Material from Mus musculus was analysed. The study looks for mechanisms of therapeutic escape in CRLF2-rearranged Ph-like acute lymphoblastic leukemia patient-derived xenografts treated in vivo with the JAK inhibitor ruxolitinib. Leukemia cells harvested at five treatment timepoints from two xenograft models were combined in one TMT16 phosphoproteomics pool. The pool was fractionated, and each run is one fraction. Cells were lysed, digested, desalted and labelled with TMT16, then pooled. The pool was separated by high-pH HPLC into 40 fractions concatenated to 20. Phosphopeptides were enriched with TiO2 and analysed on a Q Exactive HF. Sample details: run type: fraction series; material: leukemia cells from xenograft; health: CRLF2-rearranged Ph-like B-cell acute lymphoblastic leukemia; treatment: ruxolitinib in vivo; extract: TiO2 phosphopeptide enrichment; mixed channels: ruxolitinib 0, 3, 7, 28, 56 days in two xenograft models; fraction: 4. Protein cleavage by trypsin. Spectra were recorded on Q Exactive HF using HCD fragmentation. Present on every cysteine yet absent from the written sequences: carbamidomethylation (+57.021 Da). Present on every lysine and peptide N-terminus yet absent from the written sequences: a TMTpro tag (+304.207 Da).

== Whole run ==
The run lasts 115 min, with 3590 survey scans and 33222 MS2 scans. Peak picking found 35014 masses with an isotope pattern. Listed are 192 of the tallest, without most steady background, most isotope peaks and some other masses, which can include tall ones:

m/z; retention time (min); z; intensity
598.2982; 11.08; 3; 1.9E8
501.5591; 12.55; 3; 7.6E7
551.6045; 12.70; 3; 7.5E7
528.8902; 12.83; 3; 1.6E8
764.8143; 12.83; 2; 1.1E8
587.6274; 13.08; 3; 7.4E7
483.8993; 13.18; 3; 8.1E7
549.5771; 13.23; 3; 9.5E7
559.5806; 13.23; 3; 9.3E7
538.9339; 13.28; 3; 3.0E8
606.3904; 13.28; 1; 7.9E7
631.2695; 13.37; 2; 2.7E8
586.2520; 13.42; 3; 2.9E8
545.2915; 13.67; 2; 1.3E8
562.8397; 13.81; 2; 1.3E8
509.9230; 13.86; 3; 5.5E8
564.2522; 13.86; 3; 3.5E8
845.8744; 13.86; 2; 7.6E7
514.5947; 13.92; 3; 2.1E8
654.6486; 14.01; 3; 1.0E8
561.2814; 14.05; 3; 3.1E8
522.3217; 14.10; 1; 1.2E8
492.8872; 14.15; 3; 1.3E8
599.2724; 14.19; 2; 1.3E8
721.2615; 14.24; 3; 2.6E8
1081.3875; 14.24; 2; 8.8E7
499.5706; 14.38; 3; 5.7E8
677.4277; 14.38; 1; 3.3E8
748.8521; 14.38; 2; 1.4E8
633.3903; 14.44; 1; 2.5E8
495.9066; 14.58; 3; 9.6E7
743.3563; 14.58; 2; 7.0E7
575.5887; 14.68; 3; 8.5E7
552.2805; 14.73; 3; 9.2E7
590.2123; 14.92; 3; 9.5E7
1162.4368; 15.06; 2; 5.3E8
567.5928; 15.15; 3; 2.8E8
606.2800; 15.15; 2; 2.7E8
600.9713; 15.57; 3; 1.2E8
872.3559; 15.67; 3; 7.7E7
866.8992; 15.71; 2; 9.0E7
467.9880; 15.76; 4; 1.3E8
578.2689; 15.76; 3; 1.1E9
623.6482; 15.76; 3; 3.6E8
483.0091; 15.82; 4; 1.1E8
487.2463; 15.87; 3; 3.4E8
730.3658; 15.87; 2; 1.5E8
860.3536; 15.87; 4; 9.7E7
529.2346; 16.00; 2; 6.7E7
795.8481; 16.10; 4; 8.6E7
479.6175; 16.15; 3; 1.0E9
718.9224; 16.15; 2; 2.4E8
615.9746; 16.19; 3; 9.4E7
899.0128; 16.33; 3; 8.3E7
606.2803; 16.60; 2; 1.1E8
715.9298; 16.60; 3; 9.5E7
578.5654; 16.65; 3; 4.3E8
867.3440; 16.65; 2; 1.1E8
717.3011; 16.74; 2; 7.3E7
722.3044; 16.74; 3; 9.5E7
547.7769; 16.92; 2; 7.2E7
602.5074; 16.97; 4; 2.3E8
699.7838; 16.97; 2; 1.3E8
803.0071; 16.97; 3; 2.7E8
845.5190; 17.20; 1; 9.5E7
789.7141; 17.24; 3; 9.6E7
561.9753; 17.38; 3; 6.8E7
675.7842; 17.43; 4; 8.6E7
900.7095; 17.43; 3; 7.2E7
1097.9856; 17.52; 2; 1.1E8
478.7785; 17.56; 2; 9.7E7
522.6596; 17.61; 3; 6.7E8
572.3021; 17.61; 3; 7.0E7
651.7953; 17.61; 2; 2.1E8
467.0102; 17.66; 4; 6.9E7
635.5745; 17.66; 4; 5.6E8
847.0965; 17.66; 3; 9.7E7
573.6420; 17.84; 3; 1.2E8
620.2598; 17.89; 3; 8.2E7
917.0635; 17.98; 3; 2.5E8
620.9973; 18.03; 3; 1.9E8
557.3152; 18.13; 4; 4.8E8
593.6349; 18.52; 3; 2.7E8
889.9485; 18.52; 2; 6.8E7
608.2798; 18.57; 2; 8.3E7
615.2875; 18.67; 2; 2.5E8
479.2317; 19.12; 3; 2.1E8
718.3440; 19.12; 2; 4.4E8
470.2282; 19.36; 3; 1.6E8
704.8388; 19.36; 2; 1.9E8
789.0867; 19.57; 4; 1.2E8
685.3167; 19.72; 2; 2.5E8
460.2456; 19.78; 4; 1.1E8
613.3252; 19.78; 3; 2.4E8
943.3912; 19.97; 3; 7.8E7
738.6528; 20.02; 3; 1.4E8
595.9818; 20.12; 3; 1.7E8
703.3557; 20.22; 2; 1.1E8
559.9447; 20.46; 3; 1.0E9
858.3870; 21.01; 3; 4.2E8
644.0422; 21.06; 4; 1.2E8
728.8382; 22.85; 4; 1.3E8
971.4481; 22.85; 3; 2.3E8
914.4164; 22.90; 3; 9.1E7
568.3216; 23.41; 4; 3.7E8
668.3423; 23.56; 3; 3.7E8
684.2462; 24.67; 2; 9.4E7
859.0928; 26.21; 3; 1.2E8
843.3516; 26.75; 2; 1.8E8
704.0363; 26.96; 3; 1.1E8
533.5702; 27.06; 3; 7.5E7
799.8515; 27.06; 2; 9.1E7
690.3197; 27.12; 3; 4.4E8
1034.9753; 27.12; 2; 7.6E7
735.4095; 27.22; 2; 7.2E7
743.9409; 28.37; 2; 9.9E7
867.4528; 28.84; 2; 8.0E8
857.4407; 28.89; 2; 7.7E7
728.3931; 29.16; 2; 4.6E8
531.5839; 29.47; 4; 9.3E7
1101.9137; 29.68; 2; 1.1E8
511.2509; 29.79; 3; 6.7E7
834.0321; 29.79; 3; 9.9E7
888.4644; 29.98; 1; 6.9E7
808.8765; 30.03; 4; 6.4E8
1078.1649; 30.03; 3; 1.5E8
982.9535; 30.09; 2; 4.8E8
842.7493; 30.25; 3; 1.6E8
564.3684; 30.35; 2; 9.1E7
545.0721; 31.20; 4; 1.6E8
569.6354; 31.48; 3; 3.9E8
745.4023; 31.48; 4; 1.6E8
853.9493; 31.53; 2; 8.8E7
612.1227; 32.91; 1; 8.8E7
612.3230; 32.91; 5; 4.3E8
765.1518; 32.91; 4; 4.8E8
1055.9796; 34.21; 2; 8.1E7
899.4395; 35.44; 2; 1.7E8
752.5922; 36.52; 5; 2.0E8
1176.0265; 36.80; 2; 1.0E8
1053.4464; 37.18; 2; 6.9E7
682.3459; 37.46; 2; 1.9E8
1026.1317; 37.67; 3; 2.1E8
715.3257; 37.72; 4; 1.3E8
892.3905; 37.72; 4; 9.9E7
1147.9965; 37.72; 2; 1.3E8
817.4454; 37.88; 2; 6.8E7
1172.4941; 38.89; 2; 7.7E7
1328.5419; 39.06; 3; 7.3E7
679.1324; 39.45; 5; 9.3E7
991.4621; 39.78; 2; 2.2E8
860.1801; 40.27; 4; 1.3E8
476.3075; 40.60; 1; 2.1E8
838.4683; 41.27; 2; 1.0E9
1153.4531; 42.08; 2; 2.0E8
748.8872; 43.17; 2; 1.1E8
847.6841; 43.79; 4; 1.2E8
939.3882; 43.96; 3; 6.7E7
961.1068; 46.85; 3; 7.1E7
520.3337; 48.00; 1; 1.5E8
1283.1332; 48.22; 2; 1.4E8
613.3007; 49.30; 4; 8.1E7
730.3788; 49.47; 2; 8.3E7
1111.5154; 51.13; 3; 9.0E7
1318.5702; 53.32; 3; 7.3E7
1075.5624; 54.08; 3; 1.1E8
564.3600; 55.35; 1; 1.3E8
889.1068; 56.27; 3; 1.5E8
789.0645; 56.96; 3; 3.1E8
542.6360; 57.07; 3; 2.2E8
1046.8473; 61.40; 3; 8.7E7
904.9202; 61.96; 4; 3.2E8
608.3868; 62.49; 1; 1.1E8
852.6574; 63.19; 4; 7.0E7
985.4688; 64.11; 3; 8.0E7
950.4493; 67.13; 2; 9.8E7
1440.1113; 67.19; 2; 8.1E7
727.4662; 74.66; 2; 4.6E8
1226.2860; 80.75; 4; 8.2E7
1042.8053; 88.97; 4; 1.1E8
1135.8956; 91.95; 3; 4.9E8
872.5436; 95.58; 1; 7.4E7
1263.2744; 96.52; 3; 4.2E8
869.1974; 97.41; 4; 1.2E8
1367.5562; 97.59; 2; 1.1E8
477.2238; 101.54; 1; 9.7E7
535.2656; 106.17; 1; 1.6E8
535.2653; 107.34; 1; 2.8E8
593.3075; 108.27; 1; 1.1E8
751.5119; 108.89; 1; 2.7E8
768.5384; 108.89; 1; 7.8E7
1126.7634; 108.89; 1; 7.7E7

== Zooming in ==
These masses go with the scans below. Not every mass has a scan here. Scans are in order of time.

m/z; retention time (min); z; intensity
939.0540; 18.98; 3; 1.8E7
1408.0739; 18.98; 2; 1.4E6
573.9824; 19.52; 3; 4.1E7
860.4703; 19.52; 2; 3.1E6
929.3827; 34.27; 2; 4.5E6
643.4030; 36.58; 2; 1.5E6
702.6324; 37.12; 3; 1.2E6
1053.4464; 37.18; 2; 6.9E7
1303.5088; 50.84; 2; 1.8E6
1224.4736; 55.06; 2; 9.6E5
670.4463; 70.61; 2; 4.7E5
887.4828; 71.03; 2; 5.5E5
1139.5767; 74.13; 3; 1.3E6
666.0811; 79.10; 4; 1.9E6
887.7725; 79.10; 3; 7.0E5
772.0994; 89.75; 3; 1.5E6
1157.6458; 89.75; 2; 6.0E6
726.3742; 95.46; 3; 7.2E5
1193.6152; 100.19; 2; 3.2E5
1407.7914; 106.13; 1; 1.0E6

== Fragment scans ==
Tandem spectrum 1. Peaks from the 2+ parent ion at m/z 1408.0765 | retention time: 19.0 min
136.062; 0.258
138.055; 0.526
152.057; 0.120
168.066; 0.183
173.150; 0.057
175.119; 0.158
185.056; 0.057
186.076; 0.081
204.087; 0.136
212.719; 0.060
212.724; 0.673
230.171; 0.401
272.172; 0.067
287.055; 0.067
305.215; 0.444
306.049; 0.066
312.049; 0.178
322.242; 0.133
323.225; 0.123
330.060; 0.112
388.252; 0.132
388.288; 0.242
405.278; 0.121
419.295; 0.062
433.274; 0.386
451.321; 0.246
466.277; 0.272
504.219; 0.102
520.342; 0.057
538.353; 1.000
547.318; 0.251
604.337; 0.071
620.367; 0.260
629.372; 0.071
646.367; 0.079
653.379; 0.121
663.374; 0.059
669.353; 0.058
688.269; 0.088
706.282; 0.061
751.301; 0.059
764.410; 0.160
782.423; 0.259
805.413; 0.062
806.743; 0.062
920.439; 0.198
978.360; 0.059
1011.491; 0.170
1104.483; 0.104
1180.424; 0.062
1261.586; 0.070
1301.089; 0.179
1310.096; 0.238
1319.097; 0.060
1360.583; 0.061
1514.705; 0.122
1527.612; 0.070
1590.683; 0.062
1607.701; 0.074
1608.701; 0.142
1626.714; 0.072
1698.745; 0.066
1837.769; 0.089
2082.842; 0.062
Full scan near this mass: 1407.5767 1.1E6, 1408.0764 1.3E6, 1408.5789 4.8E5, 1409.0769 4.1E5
Annotated peaks: y2 538.353, tag ion 305.215, b1 433.274, y4 782.423, b2 547.318, y1 451.321, b6 920.439, y6 1011.491, y4-H2O 764.410, y10-H3PO4 1514.705, a1 405.278, y3 653.379, b8-H3PO4 1104.483, b3 604.337, b5 805.413, y2-H2O 520.342
Candidates:
1. QNGSNDS[Phospho]DRYS[Phospho]DNDEDSK picked at isotope +1, probability 90%
2. QNGSNDS[Phospho]DRY[Phospho]SDNDEDSK picked at isotope +1, probability 5%

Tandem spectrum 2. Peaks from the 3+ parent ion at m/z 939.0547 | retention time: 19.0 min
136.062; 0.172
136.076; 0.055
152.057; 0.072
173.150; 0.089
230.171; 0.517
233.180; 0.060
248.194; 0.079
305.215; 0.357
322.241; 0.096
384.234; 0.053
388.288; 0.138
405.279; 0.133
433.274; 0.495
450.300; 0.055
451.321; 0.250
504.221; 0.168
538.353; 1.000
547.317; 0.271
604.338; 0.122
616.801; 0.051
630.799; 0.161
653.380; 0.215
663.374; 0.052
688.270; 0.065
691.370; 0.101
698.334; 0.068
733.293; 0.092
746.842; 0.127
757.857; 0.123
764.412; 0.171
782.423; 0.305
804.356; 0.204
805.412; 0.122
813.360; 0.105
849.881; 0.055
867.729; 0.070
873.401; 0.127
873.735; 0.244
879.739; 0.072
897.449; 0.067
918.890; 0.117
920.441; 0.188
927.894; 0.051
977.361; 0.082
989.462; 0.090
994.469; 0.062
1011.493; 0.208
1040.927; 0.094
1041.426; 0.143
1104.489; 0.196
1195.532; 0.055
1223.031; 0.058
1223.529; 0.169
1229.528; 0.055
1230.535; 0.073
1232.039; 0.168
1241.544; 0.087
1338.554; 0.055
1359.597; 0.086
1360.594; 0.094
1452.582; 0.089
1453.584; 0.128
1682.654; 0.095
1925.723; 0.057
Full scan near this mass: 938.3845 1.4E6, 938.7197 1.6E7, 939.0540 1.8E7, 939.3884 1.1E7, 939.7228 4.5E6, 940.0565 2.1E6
Annotated peaks: y2 538.353, b1 433.274, tag ion 305.215, y4 782.423, b2 547.317, y1 451.321, y3 653.380, y6 1011.493, b8-H3PO4 1104.489, b6 920.441, y4-H2O 764.412, b9-H3PO4++ 630.799, a1 405.279, y10-H3PO4++ 757.857, b3 604.338, b5 805.412, b4 691.370, b7-H3PO4 989.462, y5 897.449, y6-NH3 994.469, immonium Y 136.076, y8-H3PO4 1195.532, a4 663.374
Candidates:
1. QNGSNDS[Phospho]DRYS[Phospho]DNDEDSK picked at isotope +1, probability 85%
2. QNGSNDS[Phospho]DRY[Phospho]SDNDEDSK picked at isotope +1, probability 15%

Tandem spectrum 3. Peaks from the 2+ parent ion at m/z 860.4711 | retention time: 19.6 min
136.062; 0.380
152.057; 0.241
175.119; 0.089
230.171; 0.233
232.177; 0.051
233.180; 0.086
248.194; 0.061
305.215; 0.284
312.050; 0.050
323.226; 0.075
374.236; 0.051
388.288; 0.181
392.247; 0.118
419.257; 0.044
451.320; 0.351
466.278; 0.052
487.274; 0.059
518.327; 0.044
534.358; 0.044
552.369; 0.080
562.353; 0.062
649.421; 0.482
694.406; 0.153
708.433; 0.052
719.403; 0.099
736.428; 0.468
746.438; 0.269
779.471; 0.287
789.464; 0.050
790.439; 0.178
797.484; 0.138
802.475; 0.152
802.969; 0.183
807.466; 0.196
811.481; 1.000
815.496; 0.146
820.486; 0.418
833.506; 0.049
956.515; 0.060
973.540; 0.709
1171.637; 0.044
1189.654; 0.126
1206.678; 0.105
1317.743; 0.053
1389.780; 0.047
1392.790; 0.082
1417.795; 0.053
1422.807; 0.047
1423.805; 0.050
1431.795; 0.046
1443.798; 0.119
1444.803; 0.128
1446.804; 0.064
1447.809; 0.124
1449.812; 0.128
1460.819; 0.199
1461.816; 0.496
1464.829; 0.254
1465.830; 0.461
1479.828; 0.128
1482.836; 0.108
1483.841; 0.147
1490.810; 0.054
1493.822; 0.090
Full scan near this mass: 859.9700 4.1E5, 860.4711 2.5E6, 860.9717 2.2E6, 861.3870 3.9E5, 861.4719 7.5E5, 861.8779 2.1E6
Annotated peaks: prec-H3PO4++ 811.481, b7-H3PO4 973.540, y3 649.421, b4 736.428, y1 451.320, a5 779.471, tag ion 305.215, b5 807.466, b5-NH3 790.439, y5-H3PO4 815.496, b1 392.247, b4-NH3 719.403, y2 552.369, b7-H3PO4++ 487.274, a4 708.433, y2-H2O 534.358, b9-H3PO4 1171.637
Candidates:
1. SSTRAPS[Phospho]PTK, probability 99%

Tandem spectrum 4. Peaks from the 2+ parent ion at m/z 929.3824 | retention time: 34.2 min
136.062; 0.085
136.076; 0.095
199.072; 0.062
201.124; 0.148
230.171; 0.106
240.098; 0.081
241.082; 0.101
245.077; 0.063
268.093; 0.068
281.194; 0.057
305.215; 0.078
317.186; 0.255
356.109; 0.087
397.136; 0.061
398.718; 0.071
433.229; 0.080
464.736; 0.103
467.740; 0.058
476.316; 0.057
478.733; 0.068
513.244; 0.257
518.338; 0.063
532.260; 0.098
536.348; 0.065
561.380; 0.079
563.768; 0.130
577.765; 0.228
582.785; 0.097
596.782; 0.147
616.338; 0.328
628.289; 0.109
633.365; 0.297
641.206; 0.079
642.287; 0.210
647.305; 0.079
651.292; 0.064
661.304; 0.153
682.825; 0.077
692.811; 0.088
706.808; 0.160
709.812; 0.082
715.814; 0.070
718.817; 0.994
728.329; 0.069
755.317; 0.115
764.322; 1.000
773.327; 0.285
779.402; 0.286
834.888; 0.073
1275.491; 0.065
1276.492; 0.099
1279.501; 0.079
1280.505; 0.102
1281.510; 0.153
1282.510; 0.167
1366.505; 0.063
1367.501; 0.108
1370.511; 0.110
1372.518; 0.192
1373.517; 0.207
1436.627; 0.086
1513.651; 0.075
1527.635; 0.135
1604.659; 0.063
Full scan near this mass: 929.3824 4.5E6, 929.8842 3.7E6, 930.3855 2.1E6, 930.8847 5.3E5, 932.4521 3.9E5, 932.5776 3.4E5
Annotated peaks: b10-H3PO4++ 764.322, b3-NH3 616.338, b3 633.365, b4-NH3 779.402, b6-H3PO4++ 513.244, b7-H3PO4++ 577.765, b8-H3PO4++ 642.287, b9-H3PO4++ 706.808, b10-H3PO4 1527.635, immonium Y 136.076, tag ion 305.215, b2 518.338
Candidates:
1. GRDYCS[Phospho]EEEDIT, probability 99%

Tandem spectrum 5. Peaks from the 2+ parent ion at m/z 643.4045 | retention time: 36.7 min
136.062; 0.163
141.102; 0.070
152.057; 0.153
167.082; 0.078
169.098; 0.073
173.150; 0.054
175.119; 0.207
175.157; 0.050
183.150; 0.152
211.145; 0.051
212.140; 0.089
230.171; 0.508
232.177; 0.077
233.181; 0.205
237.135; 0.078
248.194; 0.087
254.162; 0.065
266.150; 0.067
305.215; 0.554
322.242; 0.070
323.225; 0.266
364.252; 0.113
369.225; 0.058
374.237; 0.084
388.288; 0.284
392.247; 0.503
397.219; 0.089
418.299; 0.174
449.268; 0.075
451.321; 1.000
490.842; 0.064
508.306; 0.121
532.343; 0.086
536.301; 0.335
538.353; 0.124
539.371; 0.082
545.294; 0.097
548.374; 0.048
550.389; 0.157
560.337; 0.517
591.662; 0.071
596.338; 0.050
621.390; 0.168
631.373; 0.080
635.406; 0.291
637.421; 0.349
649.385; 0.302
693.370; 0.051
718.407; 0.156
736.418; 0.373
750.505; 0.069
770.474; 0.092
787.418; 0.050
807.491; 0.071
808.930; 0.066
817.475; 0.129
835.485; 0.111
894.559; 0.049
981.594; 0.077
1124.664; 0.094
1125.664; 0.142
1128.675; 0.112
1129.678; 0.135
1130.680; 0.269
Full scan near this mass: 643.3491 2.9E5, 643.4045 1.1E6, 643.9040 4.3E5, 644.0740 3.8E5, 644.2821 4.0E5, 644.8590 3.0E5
Annotated peaks: y1 451.321, tag ion 305.215, b1 392.247, b5 736.418, y3 637.421, b3 536.301, b4 649.385, a4 621.390, y2 550.389, b5-H2O 718.407, b6-H2O 817.475, a3 508.306, a1 364.252, b6 835.485, b4-H2O 631.373, b2 449.268, a6 807.491, y4 750.505, y6 894.559
Candidates:
1. SGSISVK, probability 99%

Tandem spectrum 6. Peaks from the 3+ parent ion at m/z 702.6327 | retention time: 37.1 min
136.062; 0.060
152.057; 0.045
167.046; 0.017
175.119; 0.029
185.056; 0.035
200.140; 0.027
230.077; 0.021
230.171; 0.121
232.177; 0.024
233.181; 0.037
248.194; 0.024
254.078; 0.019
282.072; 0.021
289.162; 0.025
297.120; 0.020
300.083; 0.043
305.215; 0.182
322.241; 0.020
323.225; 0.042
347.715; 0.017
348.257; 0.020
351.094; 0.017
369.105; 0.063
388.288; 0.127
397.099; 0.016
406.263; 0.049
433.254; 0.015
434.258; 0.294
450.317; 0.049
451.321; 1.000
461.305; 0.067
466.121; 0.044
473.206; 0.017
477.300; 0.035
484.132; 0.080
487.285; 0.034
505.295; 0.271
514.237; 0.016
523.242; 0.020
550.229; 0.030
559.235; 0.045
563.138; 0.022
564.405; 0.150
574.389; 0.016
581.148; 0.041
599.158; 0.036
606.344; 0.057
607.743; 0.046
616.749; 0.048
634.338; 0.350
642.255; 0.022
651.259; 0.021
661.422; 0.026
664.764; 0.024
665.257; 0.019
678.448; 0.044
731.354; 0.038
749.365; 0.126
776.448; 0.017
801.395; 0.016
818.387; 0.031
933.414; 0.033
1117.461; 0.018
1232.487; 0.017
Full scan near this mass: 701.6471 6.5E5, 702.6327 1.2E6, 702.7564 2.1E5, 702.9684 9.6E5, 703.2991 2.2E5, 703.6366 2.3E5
Annotated peaks: y1 451.321, b3 634.338, b1 434.258, b2 505.295, tag ion 305.215, y2 564.405, b4 749.365, a3 606.344, a1 406.263, y3 678.448, b4-H2O 731.354, a2 477.300, b2-H2O 487.285, b6-H3PO4 933.414, b5-H3PO4 818.387, y3-NH3 661.422, int. DN 230.077, y4-NH3 776.448
Candidates:
1. EAEDS[Phospho]DS[Phospho]DDNIK, probability 99%

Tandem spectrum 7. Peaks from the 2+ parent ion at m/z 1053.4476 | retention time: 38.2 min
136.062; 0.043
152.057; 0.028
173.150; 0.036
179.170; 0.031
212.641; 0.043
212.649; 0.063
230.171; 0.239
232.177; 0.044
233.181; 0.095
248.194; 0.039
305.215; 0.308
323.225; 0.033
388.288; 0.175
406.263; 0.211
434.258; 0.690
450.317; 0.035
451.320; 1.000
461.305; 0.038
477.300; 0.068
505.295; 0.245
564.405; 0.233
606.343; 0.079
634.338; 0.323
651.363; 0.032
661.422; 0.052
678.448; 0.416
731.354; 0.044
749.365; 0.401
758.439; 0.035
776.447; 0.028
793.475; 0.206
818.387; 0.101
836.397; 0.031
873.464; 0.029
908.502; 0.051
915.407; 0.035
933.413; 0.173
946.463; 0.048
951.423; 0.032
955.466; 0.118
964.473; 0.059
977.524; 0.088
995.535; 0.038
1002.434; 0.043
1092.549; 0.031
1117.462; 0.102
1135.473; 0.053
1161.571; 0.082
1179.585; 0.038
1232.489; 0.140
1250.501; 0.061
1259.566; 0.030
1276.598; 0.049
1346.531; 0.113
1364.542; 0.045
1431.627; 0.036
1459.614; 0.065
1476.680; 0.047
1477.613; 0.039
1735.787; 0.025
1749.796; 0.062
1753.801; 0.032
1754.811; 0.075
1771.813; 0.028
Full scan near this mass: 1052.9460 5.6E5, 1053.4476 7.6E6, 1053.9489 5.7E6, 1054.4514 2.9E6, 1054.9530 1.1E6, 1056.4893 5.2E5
Same neutral mass as scan 6, in a different charge state. Shared peaks include scan 6's b1, b2, b3, b4, y1, y2 and y3.
Annotated peaks: y1 451.320, b1 434.258, y3 678.448, b4 749.365, b3 634.338, tag ion 305.215, b2 505.295, y2 564.405, a1 406.263, y4 793.475, b6-H3PO4 933.413, b5-H3PO4 818.387, y6-H3PO4 977.524, a3 606.343, a2 477.300, y3-NH3 661.422, y5 908.502, b4-H2O 731.354, y7-H3PO4 1092.549, y4-NH3 776.447
Candidates:
1. EAEDS[Phospho]DS[Phospho]DDNIK, probability 99%

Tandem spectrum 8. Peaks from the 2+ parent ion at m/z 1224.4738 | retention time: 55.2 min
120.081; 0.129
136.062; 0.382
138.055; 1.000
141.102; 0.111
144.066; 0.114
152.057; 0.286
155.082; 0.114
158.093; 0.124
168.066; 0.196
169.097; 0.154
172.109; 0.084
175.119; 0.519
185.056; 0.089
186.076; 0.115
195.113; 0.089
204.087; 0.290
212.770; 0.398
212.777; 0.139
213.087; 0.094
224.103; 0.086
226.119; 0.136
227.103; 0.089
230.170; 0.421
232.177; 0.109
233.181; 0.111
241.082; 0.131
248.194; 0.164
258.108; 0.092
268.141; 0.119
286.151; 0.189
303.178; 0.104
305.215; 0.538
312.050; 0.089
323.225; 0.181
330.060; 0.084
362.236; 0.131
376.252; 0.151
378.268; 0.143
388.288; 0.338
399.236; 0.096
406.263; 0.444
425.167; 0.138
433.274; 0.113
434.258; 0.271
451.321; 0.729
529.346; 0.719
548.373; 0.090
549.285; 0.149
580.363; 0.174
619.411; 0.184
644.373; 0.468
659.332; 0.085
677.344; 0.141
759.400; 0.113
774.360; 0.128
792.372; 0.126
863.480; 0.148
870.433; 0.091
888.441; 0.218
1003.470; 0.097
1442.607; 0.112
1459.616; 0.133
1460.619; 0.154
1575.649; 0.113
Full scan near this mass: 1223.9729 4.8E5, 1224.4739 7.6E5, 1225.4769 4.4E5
Annotated peaks: y4 529.346, tag ion 305.215, y1 175.119, y5 644.373, b1 406.263, y7 888.441, y2-NH3 286.151, y12-H3PO4 iso1 1460.619, a1 378.268, b4-H3PO4 677.344, y12-H3PO4 1459.616, b5-H3PO4 792.372, y1-NH3 158.093, y6 759.400, y2 303.178, y8 1003.470, y3-NH3 399.236, y7-H2O 870.433
Candidates:
1. TSS[Phospho]DDES[Phospho]EEDEDDLLQR picked at isotope +1, probability 70%
2. TS[Phospho]SDDES[Phospho]EEDEDDLLQR picked at isotope +1, probability 25%

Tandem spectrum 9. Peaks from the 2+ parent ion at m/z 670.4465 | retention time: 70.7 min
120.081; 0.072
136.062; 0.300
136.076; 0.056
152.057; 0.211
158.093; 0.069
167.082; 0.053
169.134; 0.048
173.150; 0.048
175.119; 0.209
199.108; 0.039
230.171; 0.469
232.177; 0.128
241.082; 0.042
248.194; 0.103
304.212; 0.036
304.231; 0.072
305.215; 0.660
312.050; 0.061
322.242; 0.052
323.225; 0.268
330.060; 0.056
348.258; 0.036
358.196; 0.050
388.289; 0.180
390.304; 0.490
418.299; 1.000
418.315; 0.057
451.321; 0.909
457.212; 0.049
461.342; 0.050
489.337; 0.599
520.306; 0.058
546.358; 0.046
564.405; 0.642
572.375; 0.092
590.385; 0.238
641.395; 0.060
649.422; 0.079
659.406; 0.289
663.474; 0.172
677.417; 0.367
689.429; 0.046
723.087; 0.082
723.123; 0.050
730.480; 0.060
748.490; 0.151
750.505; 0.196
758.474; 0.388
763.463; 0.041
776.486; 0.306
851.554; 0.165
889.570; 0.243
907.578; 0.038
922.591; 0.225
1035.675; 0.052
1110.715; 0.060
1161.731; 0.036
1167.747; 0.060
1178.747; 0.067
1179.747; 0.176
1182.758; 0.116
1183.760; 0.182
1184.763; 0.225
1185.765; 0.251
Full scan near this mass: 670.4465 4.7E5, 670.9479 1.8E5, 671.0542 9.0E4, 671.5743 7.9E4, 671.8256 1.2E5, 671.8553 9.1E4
Annotated peaks: b1 418.299, y1 451.321, tag ion 305.215, y2 564.405, b2 489.337, a1 390.304, b5-H2O 758.474, b4 677.417, b5 776.486, b4-H2O 659.406, b6 889.570, b3 590.385, y6 922.591, y4 750.505, y3 663.474, y5 851.554, a5 748.490, b3-H2O 572.375, a4 649.422, a2 461.342
Candidates:
1. LATSVIK, probability 50%
2. LATSVLK, probability 50%

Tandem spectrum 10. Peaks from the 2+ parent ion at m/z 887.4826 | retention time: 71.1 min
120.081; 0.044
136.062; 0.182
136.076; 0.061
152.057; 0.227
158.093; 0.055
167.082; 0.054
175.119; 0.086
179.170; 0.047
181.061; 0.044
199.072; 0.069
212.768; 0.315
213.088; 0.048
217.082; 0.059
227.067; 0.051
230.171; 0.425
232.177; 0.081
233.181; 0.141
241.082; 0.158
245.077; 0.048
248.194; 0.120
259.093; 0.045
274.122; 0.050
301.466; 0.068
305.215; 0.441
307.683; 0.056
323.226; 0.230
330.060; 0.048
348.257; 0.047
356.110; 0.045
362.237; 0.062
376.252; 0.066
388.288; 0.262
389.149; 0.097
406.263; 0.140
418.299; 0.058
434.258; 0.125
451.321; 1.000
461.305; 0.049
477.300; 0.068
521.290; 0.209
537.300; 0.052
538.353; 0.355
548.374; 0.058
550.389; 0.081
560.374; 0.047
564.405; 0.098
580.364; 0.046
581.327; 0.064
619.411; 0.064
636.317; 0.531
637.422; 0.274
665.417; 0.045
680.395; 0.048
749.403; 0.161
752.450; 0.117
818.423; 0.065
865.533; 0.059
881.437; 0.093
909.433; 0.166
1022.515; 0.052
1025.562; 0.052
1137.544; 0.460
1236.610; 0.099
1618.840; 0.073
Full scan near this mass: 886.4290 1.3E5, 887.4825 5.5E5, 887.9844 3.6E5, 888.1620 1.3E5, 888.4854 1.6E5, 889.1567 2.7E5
Annotated peaks: y1 451.321, b3 636.317, b7 1137.544, tag ion 305.215, y2 538.353, y3 637.422, b2 521.290, b5 909.433, b4 749.403, b1 406.263, y4 752.450, b8 1236.610, int. DLC 389.149, a5 881.437, y3-H2O 619.411, y5 865.533, b6 1022.515, y6 1025.562, int. LC 274.122
Candidates:
1. TDDLCLDVSK, probability 99%

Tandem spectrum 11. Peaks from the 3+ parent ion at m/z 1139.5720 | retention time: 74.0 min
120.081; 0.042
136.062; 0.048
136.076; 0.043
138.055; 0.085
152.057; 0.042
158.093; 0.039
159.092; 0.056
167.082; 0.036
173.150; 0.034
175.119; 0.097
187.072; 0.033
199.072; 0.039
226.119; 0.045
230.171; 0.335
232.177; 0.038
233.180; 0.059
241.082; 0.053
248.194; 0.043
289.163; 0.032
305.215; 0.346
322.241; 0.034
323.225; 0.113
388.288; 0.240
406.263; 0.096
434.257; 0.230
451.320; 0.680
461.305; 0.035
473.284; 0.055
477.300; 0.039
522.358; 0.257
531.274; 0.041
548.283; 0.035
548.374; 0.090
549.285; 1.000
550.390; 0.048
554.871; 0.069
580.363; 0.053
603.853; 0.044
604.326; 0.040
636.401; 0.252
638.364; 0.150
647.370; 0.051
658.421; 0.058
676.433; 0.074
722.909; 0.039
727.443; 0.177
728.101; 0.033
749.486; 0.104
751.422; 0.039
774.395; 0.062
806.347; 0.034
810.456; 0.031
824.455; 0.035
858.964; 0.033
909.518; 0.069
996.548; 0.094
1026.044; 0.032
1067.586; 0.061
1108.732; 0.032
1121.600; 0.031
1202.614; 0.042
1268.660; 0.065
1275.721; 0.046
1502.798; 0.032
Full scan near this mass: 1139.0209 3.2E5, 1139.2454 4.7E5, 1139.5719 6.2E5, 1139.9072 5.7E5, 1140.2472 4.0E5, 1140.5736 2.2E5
Annotated peaks: b2 549.285, y1 451.320, tag ion 305.215, y2 522.358, y3 636.401, b1 434.257, b6-H3PO4++ 638.364, y4 749.486, a1 406.263, y6 996.548, y5 909.518, y9 1268.660, b4 774.395, y7 1067.586, int. PQK 658.421, b6-H3PO4 1275.721, int. PQ 226.119, b5++ 603.853, immonium F 120.081, b2-H2O 531.274, b10-H3PO4++ 824.455
Candidates:
1. EDPQKS[Phospho]PAGFSLSDSNASCINAK picked at isotope +1, probability 95%

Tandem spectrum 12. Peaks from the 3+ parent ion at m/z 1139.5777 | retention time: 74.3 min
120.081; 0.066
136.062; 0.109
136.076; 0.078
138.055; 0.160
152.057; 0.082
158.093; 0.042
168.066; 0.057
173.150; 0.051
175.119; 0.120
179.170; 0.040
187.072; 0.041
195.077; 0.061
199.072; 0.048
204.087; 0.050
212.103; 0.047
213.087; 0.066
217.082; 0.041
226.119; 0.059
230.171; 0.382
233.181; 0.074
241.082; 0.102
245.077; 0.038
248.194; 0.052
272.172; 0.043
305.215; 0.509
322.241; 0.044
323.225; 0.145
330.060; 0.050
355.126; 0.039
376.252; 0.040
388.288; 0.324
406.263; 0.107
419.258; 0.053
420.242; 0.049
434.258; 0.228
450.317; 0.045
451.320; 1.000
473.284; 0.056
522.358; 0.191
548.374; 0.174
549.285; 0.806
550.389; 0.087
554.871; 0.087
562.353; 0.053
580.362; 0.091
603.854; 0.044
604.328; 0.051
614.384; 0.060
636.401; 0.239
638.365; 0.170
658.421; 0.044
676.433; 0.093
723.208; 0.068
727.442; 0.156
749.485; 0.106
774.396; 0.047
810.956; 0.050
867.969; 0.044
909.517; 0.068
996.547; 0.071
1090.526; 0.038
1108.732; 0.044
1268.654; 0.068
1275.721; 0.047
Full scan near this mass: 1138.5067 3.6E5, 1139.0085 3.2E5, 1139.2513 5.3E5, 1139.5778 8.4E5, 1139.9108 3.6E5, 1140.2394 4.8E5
Annotated peaks: y1 451.320, b2 549.285, tag ion 305.215, y3 636.401, b1 434.258, y2 522.358, b6-H3PO4++ 638.365, a1 406.263, y4 749.485, y6 996.547, y5 909.517, y9 1268.654, int. DP 213.087, immonium F 120.081, int. PQ 226.119, b6-H3PO4 1275.721, b4 774.396, b11-H3PO4++ 867.969, b5++ 603.854, int. PQK 658.421
Candidates:
1. EDPQKS[Phospho]PAGFSLSDSNASCINAK picked at isotope +1, probability 98%

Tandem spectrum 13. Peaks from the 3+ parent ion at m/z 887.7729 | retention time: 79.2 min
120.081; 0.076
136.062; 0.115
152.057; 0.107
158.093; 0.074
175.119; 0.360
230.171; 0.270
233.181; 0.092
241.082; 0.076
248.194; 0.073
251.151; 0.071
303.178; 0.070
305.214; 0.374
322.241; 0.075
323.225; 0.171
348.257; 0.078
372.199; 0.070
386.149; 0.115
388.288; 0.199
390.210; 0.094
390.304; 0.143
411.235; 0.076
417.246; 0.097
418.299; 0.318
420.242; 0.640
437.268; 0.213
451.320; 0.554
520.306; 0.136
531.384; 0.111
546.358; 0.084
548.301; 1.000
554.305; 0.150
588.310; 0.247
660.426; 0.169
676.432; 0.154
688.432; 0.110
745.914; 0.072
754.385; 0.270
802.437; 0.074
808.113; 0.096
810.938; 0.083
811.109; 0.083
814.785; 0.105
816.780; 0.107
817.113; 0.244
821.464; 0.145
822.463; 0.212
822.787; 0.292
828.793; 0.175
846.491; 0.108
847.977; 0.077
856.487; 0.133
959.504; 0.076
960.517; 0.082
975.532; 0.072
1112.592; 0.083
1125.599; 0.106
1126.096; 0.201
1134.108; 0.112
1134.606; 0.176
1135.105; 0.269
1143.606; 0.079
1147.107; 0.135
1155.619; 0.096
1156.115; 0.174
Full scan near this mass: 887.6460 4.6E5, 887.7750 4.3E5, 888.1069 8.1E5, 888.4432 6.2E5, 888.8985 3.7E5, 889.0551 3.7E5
Annotated peaks: tag ion 305.214, y1 175.119, b1 418.299, y7-H3PO4 754.385, y5 588.310, b3 660.426, a1 390.304, b12-H3PO4++ 856.487, b2 531.384, b5 846.491, y3 390.210, y1-NH3 158.093, b6 975.532, y3-H2O 372.199, y2 303.178
Candidates:
1. LLEGEEERLRLS[Phospho]PS[Phospho]PTSQR, probability 98%

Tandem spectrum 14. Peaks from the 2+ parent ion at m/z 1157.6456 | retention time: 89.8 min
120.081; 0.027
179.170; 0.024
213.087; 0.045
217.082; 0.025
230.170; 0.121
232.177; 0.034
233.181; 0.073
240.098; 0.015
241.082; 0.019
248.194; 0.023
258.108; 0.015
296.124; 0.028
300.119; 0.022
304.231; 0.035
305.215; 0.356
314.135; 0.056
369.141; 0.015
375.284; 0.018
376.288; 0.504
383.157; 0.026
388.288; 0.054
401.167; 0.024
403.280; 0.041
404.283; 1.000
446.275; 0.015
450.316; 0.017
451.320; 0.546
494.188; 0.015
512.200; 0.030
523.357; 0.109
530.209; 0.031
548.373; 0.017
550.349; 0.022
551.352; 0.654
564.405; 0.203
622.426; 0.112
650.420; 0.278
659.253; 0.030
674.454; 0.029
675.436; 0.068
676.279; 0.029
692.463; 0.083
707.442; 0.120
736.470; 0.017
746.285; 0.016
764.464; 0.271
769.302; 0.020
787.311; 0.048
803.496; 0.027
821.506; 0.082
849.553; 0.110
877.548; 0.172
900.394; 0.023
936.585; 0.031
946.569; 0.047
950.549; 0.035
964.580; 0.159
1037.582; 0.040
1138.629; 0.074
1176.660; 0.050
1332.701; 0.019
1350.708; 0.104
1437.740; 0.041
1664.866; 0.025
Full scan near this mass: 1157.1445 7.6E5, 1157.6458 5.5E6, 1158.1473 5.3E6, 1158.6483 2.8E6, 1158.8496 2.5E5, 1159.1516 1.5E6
Annotated peaks: b1 404.283, b2 551.352, y1 451.320, a1 376.288, tag ion 305.215, b3 650.420, b5 764.464, y2 564.405, b6 877.548, b7 964.580, b4 707.442, a3 622.426, a6 849.553, a2 523.357, y9 1350.708, y3 692.463, y4 821.506, y7 1138.629, y3-NH3 675.436, int. PDT 314.135, b9 1176.660, b7-H2O 946.569, int. PD 213.087, y10 1437.740, y6 1037.582, y5 950.549, int. PDTSE 530.209, a7 936.585, int. PDTSEE 659.253, y3-H2O 674.454, int. PDT-H2O 296.124, y4-H2O 803.496, immonium F 120.081, int. DT 217.082, y13 1664.866, int. SPDT 401.167, int. SPD 300.119, y9-H2O 1332.701, a5 736.470, int. EQ-H2O 240.098, int. EQ 258.108
Candidates:
1. VFVGGLSPDTSEEQIK, probability 99%

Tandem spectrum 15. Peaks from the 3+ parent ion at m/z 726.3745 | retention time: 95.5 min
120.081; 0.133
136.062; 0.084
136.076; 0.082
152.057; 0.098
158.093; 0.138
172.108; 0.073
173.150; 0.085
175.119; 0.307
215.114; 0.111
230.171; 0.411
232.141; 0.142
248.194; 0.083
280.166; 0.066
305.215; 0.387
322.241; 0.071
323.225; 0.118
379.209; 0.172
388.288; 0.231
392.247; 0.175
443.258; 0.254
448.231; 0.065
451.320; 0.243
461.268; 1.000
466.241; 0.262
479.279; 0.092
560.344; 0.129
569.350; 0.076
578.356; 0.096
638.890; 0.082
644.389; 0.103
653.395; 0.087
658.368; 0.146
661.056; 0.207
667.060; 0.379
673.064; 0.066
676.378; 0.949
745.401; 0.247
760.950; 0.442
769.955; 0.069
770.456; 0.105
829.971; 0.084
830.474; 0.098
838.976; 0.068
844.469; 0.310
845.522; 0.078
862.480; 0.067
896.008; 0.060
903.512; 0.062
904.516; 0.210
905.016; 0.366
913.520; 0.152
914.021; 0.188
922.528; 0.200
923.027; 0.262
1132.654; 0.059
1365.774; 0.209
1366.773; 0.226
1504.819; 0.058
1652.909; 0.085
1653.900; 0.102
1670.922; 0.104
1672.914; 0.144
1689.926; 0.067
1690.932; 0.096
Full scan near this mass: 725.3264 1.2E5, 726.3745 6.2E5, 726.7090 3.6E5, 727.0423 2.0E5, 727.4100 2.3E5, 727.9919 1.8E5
Annotated peaks: b2-H3PO4 461.268, y6 676.378, y11-H3PO4++ 760.950, tag ion 305.215, y8-H3PO4 844.469, y1 175.119, y4 466.241, y7-H3PO4 745.401, b1 392.247, y3 379.209, y6-H2O 658.368, y2 232.141, y1-NH3 158.093, immonium F 120.081, y2-NH3 215.114, y9-H3PO4++ 638.890, b5-H3PO4++ 569.350, y4-H2O 448.231
Candidates:
1. SS[Phospho]PFKVS[Phospho]PLSFGR, probability 99%

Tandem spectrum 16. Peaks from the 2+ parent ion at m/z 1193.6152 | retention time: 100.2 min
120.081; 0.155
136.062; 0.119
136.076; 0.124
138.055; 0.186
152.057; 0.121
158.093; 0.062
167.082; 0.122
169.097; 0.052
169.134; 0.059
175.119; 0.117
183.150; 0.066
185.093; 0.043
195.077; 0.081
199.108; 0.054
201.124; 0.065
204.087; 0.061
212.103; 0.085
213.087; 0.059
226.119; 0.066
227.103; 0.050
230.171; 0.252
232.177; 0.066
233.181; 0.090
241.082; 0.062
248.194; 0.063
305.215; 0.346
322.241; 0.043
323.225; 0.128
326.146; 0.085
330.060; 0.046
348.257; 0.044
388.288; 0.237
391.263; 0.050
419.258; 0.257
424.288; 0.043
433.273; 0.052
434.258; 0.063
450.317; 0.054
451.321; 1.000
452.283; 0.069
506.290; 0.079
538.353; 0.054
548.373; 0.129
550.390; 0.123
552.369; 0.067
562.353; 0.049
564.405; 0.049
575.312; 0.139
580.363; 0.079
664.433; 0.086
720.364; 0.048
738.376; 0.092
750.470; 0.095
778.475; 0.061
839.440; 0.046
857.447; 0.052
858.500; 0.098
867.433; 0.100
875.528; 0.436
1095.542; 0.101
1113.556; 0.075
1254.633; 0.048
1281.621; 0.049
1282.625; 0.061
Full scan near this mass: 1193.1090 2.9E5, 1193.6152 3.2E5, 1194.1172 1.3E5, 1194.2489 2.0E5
Annotated peaks: y1 451.321, y5 875.528, tag ion 305.215, b1 419.258, immonium F 120.081, b3-H3PO4 575.312, immonium Y 136.076, y2 550.390, y5-NH3 858.500, b4-H3PO4 738.376, y3 664.433, int. PNN 326.146, b2 506.290, b7-H3PO4 1113.556, y4 778.475, a1 391.263
Candidates:
1. NSS[Phospho]YFVEWIPNNVK picked at isotope +1, probability 95%

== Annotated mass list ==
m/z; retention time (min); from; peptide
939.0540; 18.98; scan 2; QNGSNDS[Phospho]DRYS[Phospho]DNDEDSK picked at isotope +1 (site uncertain)
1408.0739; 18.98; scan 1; QNGSNDS[Phospho]DRYS[Phospho]DNDEDSK picked at isotope +1 (site uncertain)
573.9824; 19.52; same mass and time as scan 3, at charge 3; SSTRAPS[Phospho]PTK
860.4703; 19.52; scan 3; SSTRAPS[Phospho]PTK
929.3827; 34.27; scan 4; GRDYCS[Phospho]EEEDIT
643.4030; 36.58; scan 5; SGSISVK
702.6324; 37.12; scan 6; EAEDS[Phospho]DS[Phospho]DDNIK
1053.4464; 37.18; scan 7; EAEDS[Phospho]DS[Phospho]DDNIK
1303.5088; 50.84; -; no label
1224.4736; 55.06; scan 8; TSS[Phospho]DDES[Phospho]EEDEDDLLQR picked at isotope +1 (site uncertain)
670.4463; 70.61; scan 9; LATSVIK (I or L uncertain)
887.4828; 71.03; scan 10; TDDLCLDVSK
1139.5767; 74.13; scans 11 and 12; EDPQKS[Phospho]PAGFSLSDSNASCINAK picked at isotope +1
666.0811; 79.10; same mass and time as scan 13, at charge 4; LLEGEEERLRLS[Phospho]PS[Phospho]PTSQR
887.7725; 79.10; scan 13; LLEGEEERLRLS[Phospho]PS[Phospho]PTSQR
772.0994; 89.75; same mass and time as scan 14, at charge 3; VFVGGLSPDTSEEQIK
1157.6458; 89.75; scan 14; VFVGGLSPDTSEEQIK
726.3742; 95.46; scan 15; SS[Phospho]PFKVS[Phospho]PLSFGR
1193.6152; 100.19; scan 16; NSS[Phospho]YFVEWIPNNVK picked at isotope +1
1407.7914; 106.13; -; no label